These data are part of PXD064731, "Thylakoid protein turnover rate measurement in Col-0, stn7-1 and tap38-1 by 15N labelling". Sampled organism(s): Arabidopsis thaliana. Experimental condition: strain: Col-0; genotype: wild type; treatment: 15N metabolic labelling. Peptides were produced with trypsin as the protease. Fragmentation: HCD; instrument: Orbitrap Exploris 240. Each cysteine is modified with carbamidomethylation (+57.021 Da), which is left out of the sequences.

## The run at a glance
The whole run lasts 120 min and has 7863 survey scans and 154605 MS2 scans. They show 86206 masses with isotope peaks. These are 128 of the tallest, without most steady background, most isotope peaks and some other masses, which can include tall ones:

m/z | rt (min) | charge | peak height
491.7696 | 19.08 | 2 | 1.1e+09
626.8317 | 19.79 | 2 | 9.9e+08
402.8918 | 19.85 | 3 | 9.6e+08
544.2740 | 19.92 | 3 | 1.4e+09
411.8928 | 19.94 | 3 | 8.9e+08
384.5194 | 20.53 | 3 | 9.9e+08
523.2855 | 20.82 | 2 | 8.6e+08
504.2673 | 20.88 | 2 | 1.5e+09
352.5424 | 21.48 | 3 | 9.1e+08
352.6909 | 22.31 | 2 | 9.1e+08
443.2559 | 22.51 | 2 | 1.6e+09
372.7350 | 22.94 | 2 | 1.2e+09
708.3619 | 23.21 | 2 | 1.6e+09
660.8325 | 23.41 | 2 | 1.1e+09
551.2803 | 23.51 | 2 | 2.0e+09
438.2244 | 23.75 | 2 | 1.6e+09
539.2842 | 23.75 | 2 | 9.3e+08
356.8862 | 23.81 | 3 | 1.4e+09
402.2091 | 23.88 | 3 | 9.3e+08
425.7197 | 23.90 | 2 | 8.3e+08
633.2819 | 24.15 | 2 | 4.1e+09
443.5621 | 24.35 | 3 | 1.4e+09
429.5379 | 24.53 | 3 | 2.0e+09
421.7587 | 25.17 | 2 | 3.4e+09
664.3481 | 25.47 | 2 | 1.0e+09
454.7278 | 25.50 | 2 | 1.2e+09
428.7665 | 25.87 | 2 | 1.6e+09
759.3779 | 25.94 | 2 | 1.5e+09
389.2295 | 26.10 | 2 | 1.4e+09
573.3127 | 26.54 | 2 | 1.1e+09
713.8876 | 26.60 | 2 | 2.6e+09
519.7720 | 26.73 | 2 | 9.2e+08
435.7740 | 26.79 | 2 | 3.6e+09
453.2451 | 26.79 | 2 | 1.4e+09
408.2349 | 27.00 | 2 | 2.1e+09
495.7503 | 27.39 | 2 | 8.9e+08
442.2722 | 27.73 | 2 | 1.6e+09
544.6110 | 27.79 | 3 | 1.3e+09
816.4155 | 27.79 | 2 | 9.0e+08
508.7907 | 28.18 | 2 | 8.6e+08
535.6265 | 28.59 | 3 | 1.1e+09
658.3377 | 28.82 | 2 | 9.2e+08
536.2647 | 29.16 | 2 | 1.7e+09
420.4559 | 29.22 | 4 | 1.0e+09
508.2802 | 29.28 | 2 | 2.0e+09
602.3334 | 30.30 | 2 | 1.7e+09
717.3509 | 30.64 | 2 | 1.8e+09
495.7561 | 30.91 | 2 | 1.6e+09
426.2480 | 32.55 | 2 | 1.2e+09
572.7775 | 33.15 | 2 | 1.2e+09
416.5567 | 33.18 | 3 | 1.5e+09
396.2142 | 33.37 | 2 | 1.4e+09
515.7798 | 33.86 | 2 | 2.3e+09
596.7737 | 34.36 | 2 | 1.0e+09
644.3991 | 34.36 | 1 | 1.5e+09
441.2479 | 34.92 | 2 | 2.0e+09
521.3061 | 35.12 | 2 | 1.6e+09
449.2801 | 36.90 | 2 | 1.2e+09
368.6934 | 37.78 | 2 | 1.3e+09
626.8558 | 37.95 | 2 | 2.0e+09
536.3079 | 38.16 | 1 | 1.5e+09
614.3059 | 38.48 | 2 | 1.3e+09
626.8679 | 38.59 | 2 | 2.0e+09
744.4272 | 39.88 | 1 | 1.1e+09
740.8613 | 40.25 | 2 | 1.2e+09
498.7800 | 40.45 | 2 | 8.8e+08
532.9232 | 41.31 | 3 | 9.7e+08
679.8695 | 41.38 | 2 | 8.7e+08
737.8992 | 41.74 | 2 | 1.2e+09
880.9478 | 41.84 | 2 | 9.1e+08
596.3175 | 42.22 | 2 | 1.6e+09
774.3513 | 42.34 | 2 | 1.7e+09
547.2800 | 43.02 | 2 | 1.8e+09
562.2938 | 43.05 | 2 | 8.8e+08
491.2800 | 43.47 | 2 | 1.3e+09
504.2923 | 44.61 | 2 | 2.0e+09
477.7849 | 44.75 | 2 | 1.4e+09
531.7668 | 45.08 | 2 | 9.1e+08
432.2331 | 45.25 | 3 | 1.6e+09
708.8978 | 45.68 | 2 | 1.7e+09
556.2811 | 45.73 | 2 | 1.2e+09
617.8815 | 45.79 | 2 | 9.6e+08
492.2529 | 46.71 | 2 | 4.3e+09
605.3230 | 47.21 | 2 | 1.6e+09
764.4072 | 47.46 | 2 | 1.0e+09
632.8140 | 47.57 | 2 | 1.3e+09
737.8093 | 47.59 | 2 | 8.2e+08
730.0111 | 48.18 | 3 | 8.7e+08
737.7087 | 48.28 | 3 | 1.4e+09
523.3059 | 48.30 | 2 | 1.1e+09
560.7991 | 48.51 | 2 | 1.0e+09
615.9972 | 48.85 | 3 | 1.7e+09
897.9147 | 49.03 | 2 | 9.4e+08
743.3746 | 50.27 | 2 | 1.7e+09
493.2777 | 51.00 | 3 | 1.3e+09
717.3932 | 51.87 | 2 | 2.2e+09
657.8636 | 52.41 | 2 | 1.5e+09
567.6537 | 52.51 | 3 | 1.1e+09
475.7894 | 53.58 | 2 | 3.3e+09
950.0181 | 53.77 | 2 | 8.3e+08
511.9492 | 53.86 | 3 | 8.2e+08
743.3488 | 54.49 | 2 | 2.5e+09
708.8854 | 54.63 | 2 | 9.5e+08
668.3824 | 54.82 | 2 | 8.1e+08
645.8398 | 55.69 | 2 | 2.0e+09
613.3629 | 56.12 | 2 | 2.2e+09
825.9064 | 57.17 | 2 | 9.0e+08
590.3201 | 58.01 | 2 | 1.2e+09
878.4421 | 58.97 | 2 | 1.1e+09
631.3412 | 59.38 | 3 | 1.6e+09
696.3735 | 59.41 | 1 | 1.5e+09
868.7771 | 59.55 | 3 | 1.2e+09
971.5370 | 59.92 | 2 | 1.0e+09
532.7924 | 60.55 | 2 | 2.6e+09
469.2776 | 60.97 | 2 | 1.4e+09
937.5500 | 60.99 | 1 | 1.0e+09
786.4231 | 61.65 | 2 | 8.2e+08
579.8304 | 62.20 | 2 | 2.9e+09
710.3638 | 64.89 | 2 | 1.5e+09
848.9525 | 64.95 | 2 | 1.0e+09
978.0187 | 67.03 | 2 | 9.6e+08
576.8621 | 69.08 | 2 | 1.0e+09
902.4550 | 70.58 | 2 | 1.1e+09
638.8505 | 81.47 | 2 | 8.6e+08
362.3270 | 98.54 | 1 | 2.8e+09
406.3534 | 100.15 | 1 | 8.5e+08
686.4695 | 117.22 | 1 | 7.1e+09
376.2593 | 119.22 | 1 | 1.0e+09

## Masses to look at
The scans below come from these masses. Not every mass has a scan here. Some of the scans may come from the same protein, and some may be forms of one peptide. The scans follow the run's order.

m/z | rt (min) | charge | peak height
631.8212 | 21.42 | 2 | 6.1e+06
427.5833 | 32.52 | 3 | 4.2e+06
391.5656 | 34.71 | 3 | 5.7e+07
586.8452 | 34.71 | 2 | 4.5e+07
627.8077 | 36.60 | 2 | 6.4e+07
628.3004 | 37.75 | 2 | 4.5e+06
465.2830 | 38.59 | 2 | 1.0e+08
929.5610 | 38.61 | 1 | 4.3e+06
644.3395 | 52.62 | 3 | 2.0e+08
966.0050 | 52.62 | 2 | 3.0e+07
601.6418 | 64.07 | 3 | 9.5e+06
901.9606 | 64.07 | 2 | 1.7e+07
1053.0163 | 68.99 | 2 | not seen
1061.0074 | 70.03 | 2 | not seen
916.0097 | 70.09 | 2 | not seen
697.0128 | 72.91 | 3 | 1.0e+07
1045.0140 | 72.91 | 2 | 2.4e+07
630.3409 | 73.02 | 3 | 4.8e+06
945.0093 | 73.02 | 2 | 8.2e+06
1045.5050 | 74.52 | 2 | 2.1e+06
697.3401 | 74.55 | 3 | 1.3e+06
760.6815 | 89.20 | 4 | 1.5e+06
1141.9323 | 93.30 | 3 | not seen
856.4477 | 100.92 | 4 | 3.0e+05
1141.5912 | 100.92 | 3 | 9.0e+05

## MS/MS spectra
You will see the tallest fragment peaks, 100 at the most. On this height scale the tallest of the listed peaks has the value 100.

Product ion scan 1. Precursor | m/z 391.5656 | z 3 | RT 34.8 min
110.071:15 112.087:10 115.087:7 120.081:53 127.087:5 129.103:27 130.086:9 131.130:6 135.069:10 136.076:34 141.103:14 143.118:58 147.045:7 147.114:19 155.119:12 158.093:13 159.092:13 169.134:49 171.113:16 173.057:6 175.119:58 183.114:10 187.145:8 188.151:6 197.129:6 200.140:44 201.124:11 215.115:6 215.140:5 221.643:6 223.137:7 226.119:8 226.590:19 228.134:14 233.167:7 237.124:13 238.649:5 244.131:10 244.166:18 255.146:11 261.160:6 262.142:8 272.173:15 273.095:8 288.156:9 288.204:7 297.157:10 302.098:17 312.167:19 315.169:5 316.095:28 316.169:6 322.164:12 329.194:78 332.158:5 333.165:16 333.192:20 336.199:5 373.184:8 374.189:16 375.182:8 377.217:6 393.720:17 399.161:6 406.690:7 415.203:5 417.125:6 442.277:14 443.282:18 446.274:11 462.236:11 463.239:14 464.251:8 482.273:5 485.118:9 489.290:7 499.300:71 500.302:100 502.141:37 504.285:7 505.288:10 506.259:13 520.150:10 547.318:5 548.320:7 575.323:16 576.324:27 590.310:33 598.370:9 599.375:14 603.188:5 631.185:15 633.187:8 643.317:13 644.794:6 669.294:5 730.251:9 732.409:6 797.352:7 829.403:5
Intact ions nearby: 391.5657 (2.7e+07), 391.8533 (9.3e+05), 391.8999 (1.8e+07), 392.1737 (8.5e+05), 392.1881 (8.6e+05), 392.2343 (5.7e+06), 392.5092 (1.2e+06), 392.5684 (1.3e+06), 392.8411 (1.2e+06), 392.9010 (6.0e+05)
Ion assignments:
175.119	y1 +R
272.173	y2 +P
329.194	y3 +G
442.277	y4 +L
221.643	y4²⁺
499.300	y5 +G
598.370	y6 +V
244.131	b2 +DK
504.285	b4 +FI
575.323	b5 +A
158.093	y1-NH3
255.146	y2-NH3
312.167	y3-NH3
482.273	y5-NH3
226.119	b2-H2O
373.184	b3-H2O
228.134	int(AVG)
112.087	imm(R-NH3)
120.081	imm(F)
ID: DKFIAVGLGPR [firm, 99%]
Protein: Thylakoid lumenal 29 kDa protein, chloroplastic (TL29, P82281)

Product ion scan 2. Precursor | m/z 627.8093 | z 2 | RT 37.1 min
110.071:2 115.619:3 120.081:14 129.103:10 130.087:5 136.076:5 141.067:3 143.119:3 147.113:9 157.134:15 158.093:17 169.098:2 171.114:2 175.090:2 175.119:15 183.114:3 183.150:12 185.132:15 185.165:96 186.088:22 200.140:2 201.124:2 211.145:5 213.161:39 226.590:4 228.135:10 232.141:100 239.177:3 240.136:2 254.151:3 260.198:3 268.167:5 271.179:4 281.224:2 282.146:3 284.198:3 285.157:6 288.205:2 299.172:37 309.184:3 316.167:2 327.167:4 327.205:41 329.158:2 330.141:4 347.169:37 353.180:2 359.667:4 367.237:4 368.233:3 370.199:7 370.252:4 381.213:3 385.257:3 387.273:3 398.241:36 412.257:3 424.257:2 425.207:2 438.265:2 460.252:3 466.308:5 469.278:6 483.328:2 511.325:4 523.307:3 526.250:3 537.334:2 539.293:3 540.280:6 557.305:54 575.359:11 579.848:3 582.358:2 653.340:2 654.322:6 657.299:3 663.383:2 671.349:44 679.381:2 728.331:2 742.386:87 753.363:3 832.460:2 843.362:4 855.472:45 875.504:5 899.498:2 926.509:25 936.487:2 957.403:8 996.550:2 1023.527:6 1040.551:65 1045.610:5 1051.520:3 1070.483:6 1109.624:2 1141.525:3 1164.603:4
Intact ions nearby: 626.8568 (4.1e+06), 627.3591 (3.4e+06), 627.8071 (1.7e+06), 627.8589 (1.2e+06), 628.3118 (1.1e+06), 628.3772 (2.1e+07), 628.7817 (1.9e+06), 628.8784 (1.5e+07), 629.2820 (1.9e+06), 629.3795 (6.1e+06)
Ion assignments:
147.113	y1 +K
425.207	y3 +YD
526.250	y4 +T
657.299	y5 +M
728.331	y6 +A
843.362	y7 +D
957.403	y8 +N
1070.483	y9 +L
1141.525	y10 +A
412.257	b4
129.103	y1-H2O
130.087	y1-NH3
157.134	a2
136.076	imm(Y)
ID: LALNDAMTYDK [good, 90%]
Protein: Thylakoid lumenal 29 kDa protein, chloroplastic (TL29, P82281)
Probable co-eluting peptide: VINALANPIDGR [z=2] - y1 175.119, b2 213.161, y2 232.141, b3 327.205, y3 347.169, b4 398.241, y4 460.252, b5 511.325, y5 557.305, y6 671.349, y7 742.386, y8 855.472, y9 926.509, y10 1040.551

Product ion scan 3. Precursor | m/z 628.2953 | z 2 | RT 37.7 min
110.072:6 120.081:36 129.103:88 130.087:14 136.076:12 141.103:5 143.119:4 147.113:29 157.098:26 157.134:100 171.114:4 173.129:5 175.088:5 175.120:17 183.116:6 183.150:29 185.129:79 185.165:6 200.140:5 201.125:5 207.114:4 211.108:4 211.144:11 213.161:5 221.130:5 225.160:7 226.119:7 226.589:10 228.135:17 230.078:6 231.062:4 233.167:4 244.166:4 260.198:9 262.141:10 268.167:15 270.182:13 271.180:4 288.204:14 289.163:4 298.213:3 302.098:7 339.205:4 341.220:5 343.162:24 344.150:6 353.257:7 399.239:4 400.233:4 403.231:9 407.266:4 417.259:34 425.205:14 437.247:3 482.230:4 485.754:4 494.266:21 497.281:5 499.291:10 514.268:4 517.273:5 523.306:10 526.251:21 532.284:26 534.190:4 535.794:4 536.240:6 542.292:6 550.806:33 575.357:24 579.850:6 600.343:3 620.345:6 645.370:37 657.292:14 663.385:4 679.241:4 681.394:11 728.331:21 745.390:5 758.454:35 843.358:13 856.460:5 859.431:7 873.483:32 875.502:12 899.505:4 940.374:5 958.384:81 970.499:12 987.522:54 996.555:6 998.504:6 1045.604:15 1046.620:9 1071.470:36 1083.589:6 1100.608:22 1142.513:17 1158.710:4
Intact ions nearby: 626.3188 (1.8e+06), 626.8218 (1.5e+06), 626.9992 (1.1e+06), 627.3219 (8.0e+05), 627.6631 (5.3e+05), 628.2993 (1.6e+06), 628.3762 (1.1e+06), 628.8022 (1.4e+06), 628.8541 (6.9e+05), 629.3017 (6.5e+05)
Against scan 2, the neutral mass is about 0.97 Da heavier. The peaks in common include that scan's y1, y3, y4, y5, y6 and y7. Shifted by that mass: scan 2's y8 to 958.384, y9 to 1071.470, y10 to 1142.513.
Ion assignments:
147.113	y1 +K
262.141	y2 +D
425.205	y3 +Y
526.251	y4 +T
657.292	y5 +M
728.331	y6 +A
843.358	y7 +D
958.384	y8 +N(+0.98)
1071.470	y9 +L
536.240	y9²⁺
1142.513	y10 +A
185.129	b2 +LA
298.213	b3 +L
129.103	y1-H2O
130.087	y1-NH3
940.374	y8-H2O
157.134	a2
302.098	int(N(+0.98)DA)
136.076	imm(Y)
ID: LALN(+0.98)DAMTYDK [firm, 99%]
Protein: Thylakoid lumenal 29 kDa protein, chloroplastic (TL29, P82281)

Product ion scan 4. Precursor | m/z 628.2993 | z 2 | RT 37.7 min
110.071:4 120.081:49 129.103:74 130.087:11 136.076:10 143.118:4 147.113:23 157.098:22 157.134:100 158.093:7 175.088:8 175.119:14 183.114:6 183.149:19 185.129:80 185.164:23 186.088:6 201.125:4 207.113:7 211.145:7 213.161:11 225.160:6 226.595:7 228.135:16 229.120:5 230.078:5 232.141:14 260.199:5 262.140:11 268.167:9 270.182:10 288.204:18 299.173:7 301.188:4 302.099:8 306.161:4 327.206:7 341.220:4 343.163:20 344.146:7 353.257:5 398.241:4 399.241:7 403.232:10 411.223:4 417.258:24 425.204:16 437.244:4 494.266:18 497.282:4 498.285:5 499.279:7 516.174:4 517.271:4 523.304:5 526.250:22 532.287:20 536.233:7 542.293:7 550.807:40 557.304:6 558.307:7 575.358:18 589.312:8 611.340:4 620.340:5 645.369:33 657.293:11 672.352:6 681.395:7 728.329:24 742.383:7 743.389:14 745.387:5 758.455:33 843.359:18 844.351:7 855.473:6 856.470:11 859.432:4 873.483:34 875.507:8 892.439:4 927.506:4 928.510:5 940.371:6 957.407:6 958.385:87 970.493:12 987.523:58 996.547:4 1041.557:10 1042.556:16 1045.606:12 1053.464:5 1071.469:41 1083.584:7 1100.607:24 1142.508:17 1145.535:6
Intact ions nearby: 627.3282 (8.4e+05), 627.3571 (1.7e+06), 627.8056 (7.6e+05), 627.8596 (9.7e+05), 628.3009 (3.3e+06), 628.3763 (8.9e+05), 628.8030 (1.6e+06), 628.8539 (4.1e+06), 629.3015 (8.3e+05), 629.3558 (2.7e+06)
The same precursor as scan 3 and at about the same time. The peaks in common include that scan's y4, y5, y6, y7, y8, y9, y9²⁺ and y10.
Ion assignments:
147.113	y1 +K
262.140	y2 +D
425.204	y3 +Y
526.250	y4 +T
657.293	y5 +M
728.329	y6 +A
843.359	y7 +D
958.385	y8 +N(+0.98)
1071.469	y9 +L
536.233	y9²⁺
1142.508	y10 +A
185.129	b2 +LA
129.103	y1-H2O
130.087	y1-NH3
940.371	y8-H2O
1053.464	y9-H2O
157.134	a2
302.099	int(N(+0.98)DA)
344.146	int(LN(+0.98)D)
136.076	imm(Y)
ID: LALN(+0.98)DAMTYDK [firm, 99%]
Protein: Thylakoid lumenal 29 kDa protein, chloroplastic (TL29, P82281)

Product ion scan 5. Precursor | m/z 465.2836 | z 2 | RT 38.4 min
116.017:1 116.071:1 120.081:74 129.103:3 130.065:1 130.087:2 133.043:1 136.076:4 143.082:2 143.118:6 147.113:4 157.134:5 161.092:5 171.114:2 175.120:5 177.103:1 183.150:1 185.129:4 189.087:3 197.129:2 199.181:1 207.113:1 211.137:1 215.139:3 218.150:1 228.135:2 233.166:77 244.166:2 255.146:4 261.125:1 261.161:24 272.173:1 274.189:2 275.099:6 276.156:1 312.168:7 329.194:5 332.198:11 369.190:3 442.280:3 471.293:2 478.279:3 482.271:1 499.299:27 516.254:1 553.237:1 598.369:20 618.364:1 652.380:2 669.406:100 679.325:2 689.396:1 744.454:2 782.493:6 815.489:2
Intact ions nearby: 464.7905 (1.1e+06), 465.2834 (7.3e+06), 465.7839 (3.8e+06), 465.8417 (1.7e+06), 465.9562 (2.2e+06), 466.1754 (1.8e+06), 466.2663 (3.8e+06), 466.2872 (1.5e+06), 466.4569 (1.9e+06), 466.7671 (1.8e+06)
Compared with scan 1, the neutral mass is about 243.12 Da lighter. Shared peaks include scan 1's y1, y2, y3, y4, y5 and y6. Moved by the same mass: scan 1's b4 to 261.161 (b2 here), b5 to 332.198 (b3 here).
Ion assignments:
175.120	y1 +R
272.173	y2 +P
329.194	y3 +G
442.280	y4 +L
499.299	y5 +G
598.369	y6 +V
669.406	y7 +A
782.493	y8 +I
261.161	b2 +FI
332.198	b3 +A
255.146	y2-NH3
312.168	y3-NH3
482.271	y5-NH3
652.380	y7-NH3
233.166	a2
143.118	int(AV-CO)
157.134	int(IA-CO)
171.114	int(AV)
185.129	int(IA)
228.135	int(AVG)
120.081	imm(F)
ID: FIAVGLGPR [firm, 99%]
Protein: Thylakoid lumenal 29 kDa protein, chloroplastic (TL29, P82281)

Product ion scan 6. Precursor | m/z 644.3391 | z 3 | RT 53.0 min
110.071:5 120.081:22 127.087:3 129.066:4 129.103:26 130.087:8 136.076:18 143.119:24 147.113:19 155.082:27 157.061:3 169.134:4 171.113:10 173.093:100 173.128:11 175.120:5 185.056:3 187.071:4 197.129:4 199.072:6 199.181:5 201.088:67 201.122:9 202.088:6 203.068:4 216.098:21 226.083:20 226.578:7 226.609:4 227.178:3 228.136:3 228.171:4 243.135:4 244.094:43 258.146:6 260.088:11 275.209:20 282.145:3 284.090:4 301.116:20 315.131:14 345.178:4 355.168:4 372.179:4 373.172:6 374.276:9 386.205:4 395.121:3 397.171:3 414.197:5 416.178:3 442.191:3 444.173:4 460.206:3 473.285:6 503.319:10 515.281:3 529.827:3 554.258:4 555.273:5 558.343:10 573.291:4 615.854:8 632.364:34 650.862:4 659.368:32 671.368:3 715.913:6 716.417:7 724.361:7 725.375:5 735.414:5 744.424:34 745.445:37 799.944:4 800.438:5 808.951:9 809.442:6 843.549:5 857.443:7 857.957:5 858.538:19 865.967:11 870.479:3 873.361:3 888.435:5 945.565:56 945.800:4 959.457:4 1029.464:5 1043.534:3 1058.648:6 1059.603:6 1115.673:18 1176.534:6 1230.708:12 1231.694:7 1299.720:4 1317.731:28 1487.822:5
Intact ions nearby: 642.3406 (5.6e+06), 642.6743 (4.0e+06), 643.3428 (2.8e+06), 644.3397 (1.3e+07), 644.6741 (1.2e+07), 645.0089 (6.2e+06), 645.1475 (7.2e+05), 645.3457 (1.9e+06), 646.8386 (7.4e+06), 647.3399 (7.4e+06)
Ion assignments:
147.113	y1 +K
275.209	y2 +K
374.276	y3 +V
503.319	y4 +E
632.364	y5 +E
745.445	y6 +I
858.538	y7 +L
945.565	y8 +S
473.285	y8²⁺
1058.648	y9 +L
529.827	y9²⁺
1115.673	y10 +G
558.343	y10²⁺
1230.708	y11 +D
615.854	y11²⁺
1317.731	y12 +S
659.368	y12²⁺
715.913	y13²⁺ +L
1487.822	y14 +G
744.424	y14²⁺
808.951	y15²⁺ +E
865.967	y16²⁺ +N
201.088	b2 +AE
315.131	b3 +N
444.173	b4 +E
873.361	b9
129.103	y1-H2O
130.087	y1-NH3
1299.720	y12-H2O
650.862	y12-NH3²⁺
735.414	y14-H2O²⁺
799.944	y15-H2O²⁺
800.438	y15-NH3²⁺
857.443	y16-NH3²⁺
173.093	a2
416.178	a4
143.119	int(GL-CO)
171.113	int(GL)
173.128	int(LS-CO)
185.056	int(SD-H2O)
187.071	int(EG)
199.181	int(LI-CO)
201.122	int(LS)
203.068	int(SD)
216.098	int(EN-CO)
226.083	int(EN-H2O)
227.178	int(LI)
228.171	int(VK)
243.135	int(IE)
244.094	int(EN)
258.146	int(GLS)
260.088	int(SDG)
301.116	int(NEG)
372.179	int(IEE)
373.172	int(GLSD)
414.197	int(NEGL)
716.417	y13²⁺ 13C
ID: AENEGLSDGLSLIEEVKK [firm, 99%]
Protein: Thylakoid lumenal 29 kDa protein, chloroplastic (TL29, P82281)

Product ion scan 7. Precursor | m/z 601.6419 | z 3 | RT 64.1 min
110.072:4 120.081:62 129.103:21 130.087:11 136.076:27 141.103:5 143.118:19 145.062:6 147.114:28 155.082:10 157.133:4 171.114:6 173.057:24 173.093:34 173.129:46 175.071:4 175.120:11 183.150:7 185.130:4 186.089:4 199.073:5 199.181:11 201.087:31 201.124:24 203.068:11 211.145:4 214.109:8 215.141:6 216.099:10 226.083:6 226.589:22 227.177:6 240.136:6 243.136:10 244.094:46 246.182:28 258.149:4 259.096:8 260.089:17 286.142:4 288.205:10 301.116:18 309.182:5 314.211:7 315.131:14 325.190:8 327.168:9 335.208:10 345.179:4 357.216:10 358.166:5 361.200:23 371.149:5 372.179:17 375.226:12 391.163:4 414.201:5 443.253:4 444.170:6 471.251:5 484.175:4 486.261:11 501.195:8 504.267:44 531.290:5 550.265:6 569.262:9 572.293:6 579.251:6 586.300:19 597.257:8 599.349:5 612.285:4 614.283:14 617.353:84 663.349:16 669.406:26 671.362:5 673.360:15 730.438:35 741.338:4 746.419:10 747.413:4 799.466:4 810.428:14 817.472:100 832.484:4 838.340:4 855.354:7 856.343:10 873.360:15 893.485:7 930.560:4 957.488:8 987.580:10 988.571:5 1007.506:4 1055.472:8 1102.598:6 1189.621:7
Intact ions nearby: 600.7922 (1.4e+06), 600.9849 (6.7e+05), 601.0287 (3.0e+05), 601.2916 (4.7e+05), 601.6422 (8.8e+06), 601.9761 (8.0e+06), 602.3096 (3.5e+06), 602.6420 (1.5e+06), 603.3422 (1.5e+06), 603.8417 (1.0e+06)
Relative to scan 6, this peptide measures about 128.09 Da lighter. The peaks in common include scan 6's b2, b3, b4, b9 and y1. Shifted by that mass: that scan's y3 to 246.182 (y2 here), y4 to 375.226 (y3 here), y5 to 504.267 (y4 here), y6 to 617.353 (y5 here), y7 to 730.438 (y6 here).
Ion assignments:
147.114	y1 +K
246.182	y2 +V
375.226	y3 +E
504.267	y4 +E
617.353	y5 +I
309.182	y5²⁺
730.438	y6 +L
817.472	y7 +S
930.560	y8 +L
987.580	y9 +G
1102.598	y10 +D
1189.621	y11 +S
201.087	b2 +AE
315.131	b3 +N
444.170	b4 +E
501.195	b5 +G
614.283	b6 +L
873.360	b9 +SDG
129.103	y1-H2O
130.087	y1-NH3
357.216	y3-H2O
486.261	y4-H2O
599.349	y5-H2O
799.466	y7-H2O
671.362	y13-H2O²⁺
484.175	b5-NH3
597.257	b6-NH3
855.354	b9-H2O
856.343	b9-NH3
1055.472	b11-H2O
173.093	a2
143.118	int(GL-CO)
171.114	int(GL)
173.129	int(LS-CO)
175.071	int(SD-CO)
199.181	int(LI-CO)
201.124	int(LS)
203.068	int(SD)
215.141	int(IE-CO)
227.177	int(LI)
243.136	int(IE)
259.096	int(EE)
260.089	int(SDG)
286.142	int(DGL)
301.116	int(NEG)
314.211	int(LSL)
358.166	int(EEV)
372.179	int(IEE)
414.201	int(NEGL)
443.253	int(SLIE)
ID: AENEGLSDGLSLIEEVK [firm, 99%]
Protein: Thylakoid lumenal 29 kDa protein, chloroplastic (TL29, P82281)
Probable co-eluting peptide: DGAFFLM(+15.99)DLR [z=2] - b2 173.057, y1 175.120, b3 244.094, y2 288.205, b4 391.163, y4 550.265, y5 663.349, y7 957.488

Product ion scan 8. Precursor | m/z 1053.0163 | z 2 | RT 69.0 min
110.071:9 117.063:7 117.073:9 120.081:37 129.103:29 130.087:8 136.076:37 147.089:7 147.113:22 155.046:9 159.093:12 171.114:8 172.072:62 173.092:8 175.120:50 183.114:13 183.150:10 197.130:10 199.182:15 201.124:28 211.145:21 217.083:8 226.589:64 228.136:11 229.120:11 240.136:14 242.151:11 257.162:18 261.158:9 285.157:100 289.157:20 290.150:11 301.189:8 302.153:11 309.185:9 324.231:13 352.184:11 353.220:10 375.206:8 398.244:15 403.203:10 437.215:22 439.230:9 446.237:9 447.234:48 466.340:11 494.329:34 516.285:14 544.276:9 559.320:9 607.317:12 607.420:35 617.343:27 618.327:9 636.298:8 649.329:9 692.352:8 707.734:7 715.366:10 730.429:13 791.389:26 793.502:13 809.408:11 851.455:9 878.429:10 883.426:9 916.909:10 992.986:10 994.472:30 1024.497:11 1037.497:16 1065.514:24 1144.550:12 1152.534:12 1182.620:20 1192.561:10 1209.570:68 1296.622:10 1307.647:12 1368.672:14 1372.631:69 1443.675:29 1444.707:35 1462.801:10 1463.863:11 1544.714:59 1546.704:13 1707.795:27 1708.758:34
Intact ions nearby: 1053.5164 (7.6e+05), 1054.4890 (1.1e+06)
Ion assignments:
175.120	y1 +R
290.150	y2 +D
437.215	y3 +F
607.317	y5 +GL
809.408	y6 +W(+15.99)
994.472	y8 +GQ
1065.514	y9 +A
1152.534	y10 +S
1209.570	y11 +G
1372.631	y12 +Y
1443.675	y13 +A
1544.714	y14 +T
1707.795	y15 +Y
1024.497	y18²⁺ +NLL
172.072	b2 +GN
285.157	b3 +L
398.244	b4 +L
1296.622	b13
791.389	y6-H2O
1192.561	y11-NH3
155.046	b2-NH3
544.276	b5-NH3
715.366	b7-H2O
878.429	b8-H2O
257.162	a3
171.114	int(GL)
173.092	int(TA)
228.136	int(NL)
261.158	int(LF)
120.081	imm(F)
136.076	imm(Y)
159.093	imm(W)
ID: GNLLYTAYGSAGQW(+15.99)GLFDR [good, 90%]
Protein: Thylakoid lumenal 29 kDa protein, chloroplastic (TL29, P82281)

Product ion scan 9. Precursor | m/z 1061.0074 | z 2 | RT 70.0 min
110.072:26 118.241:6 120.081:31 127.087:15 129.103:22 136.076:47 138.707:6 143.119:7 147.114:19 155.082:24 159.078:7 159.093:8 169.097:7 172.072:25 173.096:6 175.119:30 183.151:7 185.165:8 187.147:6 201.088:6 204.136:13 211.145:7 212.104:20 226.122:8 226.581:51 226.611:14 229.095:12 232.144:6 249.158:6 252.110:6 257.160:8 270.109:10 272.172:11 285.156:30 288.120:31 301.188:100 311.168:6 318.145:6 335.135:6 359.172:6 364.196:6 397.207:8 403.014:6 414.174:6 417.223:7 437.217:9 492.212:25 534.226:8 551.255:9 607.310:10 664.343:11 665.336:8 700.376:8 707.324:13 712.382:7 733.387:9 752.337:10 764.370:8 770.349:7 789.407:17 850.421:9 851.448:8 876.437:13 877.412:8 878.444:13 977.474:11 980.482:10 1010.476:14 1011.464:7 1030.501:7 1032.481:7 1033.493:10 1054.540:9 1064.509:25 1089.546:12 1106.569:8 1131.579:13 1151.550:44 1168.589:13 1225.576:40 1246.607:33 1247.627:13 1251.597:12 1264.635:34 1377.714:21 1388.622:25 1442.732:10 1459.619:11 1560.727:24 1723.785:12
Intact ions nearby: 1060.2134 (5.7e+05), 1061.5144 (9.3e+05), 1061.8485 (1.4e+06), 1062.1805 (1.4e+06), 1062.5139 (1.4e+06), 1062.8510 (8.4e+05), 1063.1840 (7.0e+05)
Compared with scan 8, this peptide measures about 15.98 Da heavier. The peaks in common include scan 8's b2, b3, y1, y3 and y5. Moved by the same mass: scan 8's y8 to 1010.476, y11 to 1225.576, y12 to 1388.622, y14 to 1560.727, y15 to 1723.785.
Ion assignments:
175.119	y1 +R
437.217	y3 +FD
607.310	y5 +GL
1010.476	y8 +GQW(+31.99)
1225.576	y11 +GSA
1388.622	y12 +Y
1560.727	y14 +TA
1723.785	y15 +Y
1032.481	y18²⁺ +NLL
172.072	b2 +GN
285.156	b3 +L
733.387	b7
878.444	b8-H2O
1151.550	b12-NH3
257.160	a3
120.081	imm(F)
136.076	imm(Y)
159.093	imm(W)
ID: GNLLYTAYGSAGQW(+31.99)GLFDR [good, 85%] or none of these [speculative, 15%]
Protein: Thylakoid lumenal 29 kDa protein, chloroplastic (TL29, P82281)

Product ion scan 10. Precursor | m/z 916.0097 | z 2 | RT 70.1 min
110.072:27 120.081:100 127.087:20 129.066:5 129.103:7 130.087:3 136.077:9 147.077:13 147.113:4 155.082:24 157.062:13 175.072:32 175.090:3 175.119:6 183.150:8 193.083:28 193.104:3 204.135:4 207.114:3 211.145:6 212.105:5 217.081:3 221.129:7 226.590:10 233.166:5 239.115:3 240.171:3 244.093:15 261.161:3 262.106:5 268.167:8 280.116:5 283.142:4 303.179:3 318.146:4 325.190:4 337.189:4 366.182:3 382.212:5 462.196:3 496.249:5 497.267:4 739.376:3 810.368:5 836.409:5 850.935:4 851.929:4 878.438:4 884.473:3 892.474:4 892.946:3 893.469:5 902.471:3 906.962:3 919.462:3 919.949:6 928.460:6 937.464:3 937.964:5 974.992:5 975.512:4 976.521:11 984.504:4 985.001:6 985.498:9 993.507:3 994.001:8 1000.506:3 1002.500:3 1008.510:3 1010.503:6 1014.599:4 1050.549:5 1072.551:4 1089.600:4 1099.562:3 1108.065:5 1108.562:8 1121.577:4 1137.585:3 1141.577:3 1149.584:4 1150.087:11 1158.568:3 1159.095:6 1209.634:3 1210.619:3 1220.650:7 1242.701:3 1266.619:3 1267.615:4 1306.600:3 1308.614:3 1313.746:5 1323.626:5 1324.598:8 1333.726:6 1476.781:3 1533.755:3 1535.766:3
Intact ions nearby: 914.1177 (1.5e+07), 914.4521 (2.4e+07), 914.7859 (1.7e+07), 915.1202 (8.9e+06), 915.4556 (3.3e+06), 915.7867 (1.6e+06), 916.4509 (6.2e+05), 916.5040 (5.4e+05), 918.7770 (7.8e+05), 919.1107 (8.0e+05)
Ion assignments:
147.113	y1 +K
1014.599	y10
1242.701	y12 +DI
1313.746	y13 +A
155.082	b2 +GP
268.167	b3 +I
129.103	y1-H2O
130.087	y1-NH3
337.189	b4-H2O
127.087	a2
240.171	a3
136.077	imm(Y)
ID: GPISYADIIQLAGQSAVK [fair, 65%] or none of these [speculative, 35%]
Protein: Thylakoid lumenal 29 kDa protein, chloroplastic (TL29, P82281), if the peptide is right

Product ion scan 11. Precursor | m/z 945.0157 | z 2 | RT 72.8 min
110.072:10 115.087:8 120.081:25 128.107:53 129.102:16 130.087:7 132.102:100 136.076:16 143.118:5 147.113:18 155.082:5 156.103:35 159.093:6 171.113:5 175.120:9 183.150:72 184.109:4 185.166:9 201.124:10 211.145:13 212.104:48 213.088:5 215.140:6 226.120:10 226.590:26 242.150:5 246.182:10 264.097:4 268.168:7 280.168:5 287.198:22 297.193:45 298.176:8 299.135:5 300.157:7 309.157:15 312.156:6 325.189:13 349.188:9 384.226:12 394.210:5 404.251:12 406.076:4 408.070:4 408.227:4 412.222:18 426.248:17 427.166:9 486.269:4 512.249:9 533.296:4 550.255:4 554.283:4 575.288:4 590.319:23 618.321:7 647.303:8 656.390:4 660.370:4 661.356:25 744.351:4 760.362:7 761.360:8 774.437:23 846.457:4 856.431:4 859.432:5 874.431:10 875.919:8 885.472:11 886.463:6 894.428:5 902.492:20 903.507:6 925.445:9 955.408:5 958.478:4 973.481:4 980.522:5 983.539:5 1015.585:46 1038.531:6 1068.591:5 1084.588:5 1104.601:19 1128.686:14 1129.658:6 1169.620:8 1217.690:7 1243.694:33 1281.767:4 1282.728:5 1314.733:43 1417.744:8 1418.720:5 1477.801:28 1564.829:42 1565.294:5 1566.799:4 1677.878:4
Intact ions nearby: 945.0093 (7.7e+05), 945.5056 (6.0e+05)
Ion assignments:
147.113	y1 +K
246.182	y2 +V
404.251	y4 +SA
533.296	y5 +Q(+0.98)
590.319	y6 +G
661.356	y7 +A
774.437	y8 +L
902.492	y9 +Q
1015.585	y10 +I
1243.694	y12 +DI
1314.733	y13 +A
1477.801	y14 +Y
1564.829	y15 +S
212.104	b3 +GGP
325.189	b4 +I
412.222	b5 +S
575.288	b6 +Y
761.360	b8 +AD
874.431	b9 +I
129.102	y1-H2O
130.087	y1-NH3
885.472	y9-NH3
394.210	b5-H2O
856.431	b9-H2O
184.109	a3
297.193	a4
384.226	a5
242.150	int(LAG)
268.168	int(GPI)
280.168	int(PIS-H2O)
298.176	int(PIS)
300.157	int(ADI)
647.303	int(PISYAD)
136.076	imm(Y)
ID: GGPISYADIIQLAGQ(+0.98)SAVK [firm, 99%]
Protein: Thylakoid lumenal 29 kDa protein, chloroplastic (TL29, P82281)

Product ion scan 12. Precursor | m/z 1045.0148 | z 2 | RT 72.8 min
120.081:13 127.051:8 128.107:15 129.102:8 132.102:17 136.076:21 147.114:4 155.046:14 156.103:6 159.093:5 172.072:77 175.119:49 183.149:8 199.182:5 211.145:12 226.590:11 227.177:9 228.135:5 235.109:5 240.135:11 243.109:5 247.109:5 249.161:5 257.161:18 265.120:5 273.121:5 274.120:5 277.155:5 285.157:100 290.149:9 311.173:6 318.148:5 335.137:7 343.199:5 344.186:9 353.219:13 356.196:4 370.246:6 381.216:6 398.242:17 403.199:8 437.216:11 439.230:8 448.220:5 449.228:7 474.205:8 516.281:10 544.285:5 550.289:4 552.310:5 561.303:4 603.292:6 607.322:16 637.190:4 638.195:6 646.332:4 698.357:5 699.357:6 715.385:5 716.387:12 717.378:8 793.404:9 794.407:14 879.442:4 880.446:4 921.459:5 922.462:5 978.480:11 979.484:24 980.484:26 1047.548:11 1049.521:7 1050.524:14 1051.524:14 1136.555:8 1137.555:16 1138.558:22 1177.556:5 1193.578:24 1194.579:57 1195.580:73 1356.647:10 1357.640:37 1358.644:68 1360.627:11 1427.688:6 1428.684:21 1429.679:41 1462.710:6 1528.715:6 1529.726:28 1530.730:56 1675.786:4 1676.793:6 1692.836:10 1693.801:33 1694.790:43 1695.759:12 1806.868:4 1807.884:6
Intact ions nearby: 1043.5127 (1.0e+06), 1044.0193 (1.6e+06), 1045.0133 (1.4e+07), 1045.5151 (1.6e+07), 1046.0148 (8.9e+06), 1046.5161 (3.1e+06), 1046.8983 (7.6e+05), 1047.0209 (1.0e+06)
Against scan 8, this peptide measures about 16.00 Da lighter. The peaks in common include scan 8's b2, b3, b4, y1, y2, y3 and y5. Shifted by that mass: scan 8's y6 to 793.404, y8 to 978.480, y9 to 1049.521, y10 to 1136.555, y11 to 1193.578.
Ion assignments:
175.119	y1 +R
290.149	y2 +D
437.216	y3 +F
607.322	y5 +GL
793.404	y6 +W
921.459	y7 +Q
978.480	y8 +G
1049.521	y9 +A
1136.555	y10 +S
1193.578	y11 +G
1356.647	y12 +Y
1427.688	y13 +A
1528.715	y14 +T
172.072	b2 +GN
285.157	b3 +L
398.242	b4 +L
561.303	b5 +Y
273.121	y2-NH3
155.046	b2-NH3
381.216	b4-NH3
544.285	b5-NH3
715.385	b7-H2O
879.442	b8-NH3
257.161	a3
370.246	a4
120.081	imm(F)
136.076	imm(Y)
159.093	imm(W)
880.446	b8-NH3 13C
922.462	y7 13C
ID: GNLLYTAYGSAGQWGLFDR [firm, 99%]
Protein: Thylakoid lumenal 29 kDa protein, chloroplastic (TL29, P82281)

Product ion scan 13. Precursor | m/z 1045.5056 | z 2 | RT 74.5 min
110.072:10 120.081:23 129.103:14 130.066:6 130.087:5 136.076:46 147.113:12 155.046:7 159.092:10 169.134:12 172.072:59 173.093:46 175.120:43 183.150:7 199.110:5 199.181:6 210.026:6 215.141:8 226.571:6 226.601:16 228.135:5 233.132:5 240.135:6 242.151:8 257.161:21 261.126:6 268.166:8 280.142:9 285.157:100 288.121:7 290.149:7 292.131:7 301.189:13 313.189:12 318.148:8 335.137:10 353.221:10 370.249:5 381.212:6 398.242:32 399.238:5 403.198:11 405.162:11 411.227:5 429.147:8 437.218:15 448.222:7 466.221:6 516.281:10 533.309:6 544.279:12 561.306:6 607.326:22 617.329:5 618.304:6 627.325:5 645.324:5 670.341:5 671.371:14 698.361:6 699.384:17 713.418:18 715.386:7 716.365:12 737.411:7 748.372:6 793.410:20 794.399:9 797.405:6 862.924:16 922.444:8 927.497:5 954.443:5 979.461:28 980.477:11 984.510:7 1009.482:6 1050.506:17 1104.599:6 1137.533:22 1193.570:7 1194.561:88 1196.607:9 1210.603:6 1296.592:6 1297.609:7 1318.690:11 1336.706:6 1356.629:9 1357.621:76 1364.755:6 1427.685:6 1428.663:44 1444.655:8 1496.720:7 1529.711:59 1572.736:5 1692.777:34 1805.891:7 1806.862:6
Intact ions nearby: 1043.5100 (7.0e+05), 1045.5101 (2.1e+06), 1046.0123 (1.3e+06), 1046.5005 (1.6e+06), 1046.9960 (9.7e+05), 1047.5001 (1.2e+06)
Against scan 12, the neutral mass is about 0.98 Da heavier. Shared peaks include that scan's b3, b4, b5, y1, y2, y3, y5 and y6. Moved by the same mass: scan 12's y7 to 922.444, y8 to 979.461, y9 to 1050.506, y10 to 1137.533, y11 to 1194.561.
Ion assignments:
175.120	y1 +R
290.149	y2 +D
437.218	y3 +F
607.326	y5 +GL
793.410	y6 +W
922.444	y7 +Q(+0.98)
979.461	y8 +G
1050.506	y9 +A
1137.533	y10 +S
1194.561	y11 +G
1357.621	y12 +Y
1428.663	y13 +A
1529.711	y14 +T
1692.777	y15 +Y
172.072	b2 +GN
285.157	b3 +L
398.242	b4 +L
561.306	b5 +Y
1297.609	b13
155.046	b2-NH3
381.212	b4-NH3
544.279	b5-NH3
645.324	b6-NH3
715.386	b7-H2O
716.365	b7-NH3
257.161	a3
370.249	a4
533.309	a5
173.093	int(TA)
228.135	int(NL)
292.131	int(AYG)
120.081	imm(F)
136.076	imm(Y)
159.092	imm(W)
ID: GNLLYTAYGSAGQ(+0.98)WGLFDR [firm, 98%]
Protein: Thylakoid lumenal 29 kDa protein, chloroplastic (TL29, P82281)

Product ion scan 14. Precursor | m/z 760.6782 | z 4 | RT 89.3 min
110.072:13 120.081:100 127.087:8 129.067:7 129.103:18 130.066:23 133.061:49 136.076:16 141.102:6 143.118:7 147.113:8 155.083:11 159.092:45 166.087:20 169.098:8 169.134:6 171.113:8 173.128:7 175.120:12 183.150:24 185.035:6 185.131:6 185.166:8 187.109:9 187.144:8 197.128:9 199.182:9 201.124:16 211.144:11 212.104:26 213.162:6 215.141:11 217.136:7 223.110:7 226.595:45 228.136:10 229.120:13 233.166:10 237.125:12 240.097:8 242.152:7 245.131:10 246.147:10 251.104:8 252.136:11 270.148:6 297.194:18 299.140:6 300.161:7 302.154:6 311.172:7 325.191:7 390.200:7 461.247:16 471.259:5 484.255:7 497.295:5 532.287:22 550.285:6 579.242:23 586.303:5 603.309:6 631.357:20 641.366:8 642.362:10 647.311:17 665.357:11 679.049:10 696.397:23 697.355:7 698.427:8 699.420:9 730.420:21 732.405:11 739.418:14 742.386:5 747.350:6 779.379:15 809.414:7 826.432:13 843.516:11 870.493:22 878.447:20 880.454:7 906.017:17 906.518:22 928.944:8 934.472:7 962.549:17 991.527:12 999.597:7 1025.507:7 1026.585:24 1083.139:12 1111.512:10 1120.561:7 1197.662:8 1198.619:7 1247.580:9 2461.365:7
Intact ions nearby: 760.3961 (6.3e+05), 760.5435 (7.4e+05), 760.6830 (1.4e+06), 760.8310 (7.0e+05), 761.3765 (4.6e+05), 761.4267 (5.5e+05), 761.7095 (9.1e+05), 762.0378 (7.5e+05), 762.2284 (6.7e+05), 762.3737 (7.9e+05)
Ion assignments:
147.113	y1 +K
870.493	y16²⁺
906.017	y17²⁺ +A
962.549	y18²⁺ +L
1026.585	y19²⁺ +Q
1083.139	y20²⁺ +I
212.104	b3 +GGP
325.191	b4 +I
1197.662	b23²⁺
129.103	y1-H2O
297.194	a4
120.081	imm(F)
136.076	imm(Y)
906.518	y17²⁺ 13C
ID: GGPISYADIIQLAGQSAVKFTYLASAIRK via the M+1 peak [good, 90%]
Protein: Thylakoid lumenal 29 kDa protein, chloroplastic (TL29, P82281)

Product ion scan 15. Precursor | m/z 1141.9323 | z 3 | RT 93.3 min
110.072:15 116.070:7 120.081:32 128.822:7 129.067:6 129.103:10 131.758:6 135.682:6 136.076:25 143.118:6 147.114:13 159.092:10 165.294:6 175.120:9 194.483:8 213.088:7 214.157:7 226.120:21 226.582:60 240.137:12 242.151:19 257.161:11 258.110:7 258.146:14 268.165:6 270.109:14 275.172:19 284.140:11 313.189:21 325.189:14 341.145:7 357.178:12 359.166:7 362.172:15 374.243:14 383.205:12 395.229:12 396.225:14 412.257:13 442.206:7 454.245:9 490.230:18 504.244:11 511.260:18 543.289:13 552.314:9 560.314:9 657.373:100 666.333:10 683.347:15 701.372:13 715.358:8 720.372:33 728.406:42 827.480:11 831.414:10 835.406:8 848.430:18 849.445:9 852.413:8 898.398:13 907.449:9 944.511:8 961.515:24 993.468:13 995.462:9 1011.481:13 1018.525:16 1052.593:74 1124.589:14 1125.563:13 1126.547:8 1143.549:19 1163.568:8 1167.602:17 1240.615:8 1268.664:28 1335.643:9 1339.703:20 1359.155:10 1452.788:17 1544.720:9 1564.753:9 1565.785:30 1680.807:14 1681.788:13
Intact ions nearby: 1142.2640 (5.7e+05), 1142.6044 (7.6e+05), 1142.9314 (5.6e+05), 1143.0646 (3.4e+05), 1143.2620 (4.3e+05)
Ion assignments:
147.114	y1 +K
275.172	y2 +Q
374.243	y3 +V
560.314	y4 +W
657.373	y5 +P
728.406	y6 +A
827.480	y7 +V
1052.593	y9 +PQ
1167.602	y10 +D
1268.664	y11 +T
1339.703	y12 +A
1452.788	y13 +L
242.151	b2 +QL
313.189	b3 +A
412.257	b4 +V
543.289	b5 +M
701.372	b7 +SA
848.430	b8 +F
961.515	b9 +L
1018.525	b10 +G
129.103	y1-H2O
257.161	y2-H2O
258.146	y2-NH3
395.229	b4-NH3
683.347	b7-H2O
831.414	b8-NH3
214.157	a2
213.088	int(PD)
226.120	int(PQ)
258.110	int(EQ)
268.165	int(LGP)
270.109	int(GPD)
284.140	int(PW)
325.189	int(PQV)
341.145	int(PDQ)
383.205	int(PWV)
396.225	int(PQVA)
454.245	int(VAPW)
120.081	imm(F)
159.092	imm(W)
ID: QLAVMSAFLGPDQAATEQLLATDPQVAPWVQK [firm, 99%]
Protein: Thylakoid lumenal 29 kDa protein, chloroplastic (TL29, P82281)

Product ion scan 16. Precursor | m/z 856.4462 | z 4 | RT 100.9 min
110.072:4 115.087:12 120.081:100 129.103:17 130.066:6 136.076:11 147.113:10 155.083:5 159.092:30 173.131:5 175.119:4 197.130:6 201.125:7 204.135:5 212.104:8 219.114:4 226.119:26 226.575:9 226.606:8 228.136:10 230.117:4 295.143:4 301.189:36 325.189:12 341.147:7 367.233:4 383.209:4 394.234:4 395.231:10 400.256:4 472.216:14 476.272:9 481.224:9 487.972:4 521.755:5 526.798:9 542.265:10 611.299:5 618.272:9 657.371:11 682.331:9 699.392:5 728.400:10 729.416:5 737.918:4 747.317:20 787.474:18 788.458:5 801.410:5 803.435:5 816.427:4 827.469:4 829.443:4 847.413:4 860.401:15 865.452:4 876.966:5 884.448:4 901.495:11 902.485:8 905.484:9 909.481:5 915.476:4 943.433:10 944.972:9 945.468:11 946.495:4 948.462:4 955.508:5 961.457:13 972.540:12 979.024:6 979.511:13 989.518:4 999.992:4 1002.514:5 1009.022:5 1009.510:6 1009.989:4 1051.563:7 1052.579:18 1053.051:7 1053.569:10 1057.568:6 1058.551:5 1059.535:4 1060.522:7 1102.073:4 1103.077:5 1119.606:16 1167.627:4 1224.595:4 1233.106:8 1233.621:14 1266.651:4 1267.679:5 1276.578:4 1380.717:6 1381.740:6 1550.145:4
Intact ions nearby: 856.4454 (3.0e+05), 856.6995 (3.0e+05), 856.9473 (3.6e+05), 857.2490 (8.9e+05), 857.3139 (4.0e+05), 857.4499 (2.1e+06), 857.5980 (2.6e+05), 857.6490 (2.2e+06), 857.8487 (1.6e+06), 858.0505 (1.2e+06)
Against scan 15, this peptide measures about 1.02 Da lighter. The peaks in common include that scan's y1, y5, y6, y7, y9 and y10. Shifted by that mass: scan 15's b5 to 542.265, b8 to 847.413.
Ion assignments:
147.113	y1 +K
657.371	y5
728.400	y6 +A
827.469	y7 +V
1052.579	y9 +PQ
526.798	y9²⁺
1167.627	y10 +D
395.231	b4
542.265	b5 +M(+15.99)
847.413	b8 +SAF
129.103	y1-H2O
989.518	y18-NH3²⁺
682.331	b7-H2O
197.130	a2
367.233	a4
325.189	int(PQV)
341.147	int(PDQ)
383.209	int(PWV)
120.081	imm(F)
159.092	imm(W)
ID: (-17.03)-QLAVM(+15.99)SAFLGPDQAATEQLLATDPQVAPWVQK [good, 90%]
Protein: Thylakoid lumenal 29 kDa protein, chloroplastic (TL29, P82281)

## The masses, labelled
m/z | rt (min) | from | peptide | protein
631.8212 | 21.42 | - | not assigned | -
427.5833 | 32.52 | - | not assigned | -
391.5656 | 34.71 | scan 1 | DKFIAVGLGPR | TL29
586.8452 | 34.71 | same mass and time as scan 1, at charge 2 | DKFIAVGLGPR | TL29
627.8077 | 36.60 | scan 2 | LALNDAMTYDK | TL29
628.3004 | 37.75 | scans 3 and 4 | LALN(+0.98)DAMTYDK | TL29
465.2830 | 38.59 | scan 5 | FIAVGLGPR | TL29
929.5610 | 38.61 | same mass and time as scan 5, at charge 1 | FIAVGLGPR | TL29
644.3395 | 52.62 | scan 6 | AENEGLSDGLSLIEEVKK | TL29
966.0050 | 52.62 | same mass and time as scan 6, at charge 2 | AENEGLSDGLSLIEEVKK | TL29
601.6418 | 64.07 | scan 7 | AENEGLSDGLSLIEEVK | TL29
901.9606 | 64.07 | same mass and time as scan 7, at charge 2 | AENEGLSDGLSLIEEVK | TL29
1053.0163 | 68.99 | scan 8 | GNLLYTAYGSAGQW(+15.99)GLFDR | TL29
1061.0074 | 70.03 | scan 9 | GNLLYTAYGSAGQW(+31.99)GLFDR | TL29
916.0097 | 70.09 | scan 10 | GPISYADIIQLAGQSAVK (uncertain) | TL29, if the peptide is right
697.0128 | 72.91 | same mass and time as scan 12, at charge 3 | GNLLYTAYGSAGQWGLFDR | TL29
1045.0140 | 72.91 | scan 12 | GNLLYTAYGSAGQWGLFDR | TL29
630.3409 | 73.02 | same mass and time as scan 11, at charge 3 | GGPISYADIIQLAGQ(+0.98)SAVK | TL29
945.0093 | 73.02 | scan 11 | GGPISYADIIQLAGQ(+0.98)SAVK | TL29
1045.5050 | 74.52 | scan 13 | GNLLYTAYGSAGQ(+0.98)WGLFDR | TL29
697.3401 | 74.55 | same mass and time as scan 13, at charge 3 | GNLLYTAYGSAGQ(+0.98)WGLFDR | TL29
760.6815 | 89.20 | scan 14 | GGPISYADIIQLAGQSAVKFTYLASAIRK via the M+1 peak | TL29
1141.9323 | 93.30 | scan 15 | QLAVMSAFLGPDQAATEQLLATDPQVAPWVQK | TL29
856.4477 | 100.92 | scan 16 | (-17.03)-QLAVM(+15.99)SAFLGPDQAATEQLLATDPQVAPWVQK | TL29
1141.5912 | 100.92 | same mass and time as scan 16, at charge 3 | (-17.03)-QLAVM(+15.99)SAFLGPDQAATEQLLATDPQVAPWVQK | TL29

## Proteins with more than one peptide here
- Scans 1, 2, 3, 4, 5, 6, 7, 8, 9, 11, 12, 13, 14, 15 and 16: 9 peptides of Thylakoid lumenal 29 kDa protein, chloroplastic (TL29, P82281). These scans cover residues 119-129, 149-166, 174-202, 210-228 and 257-299 of its 349 residues. Scan 10 may belong here too.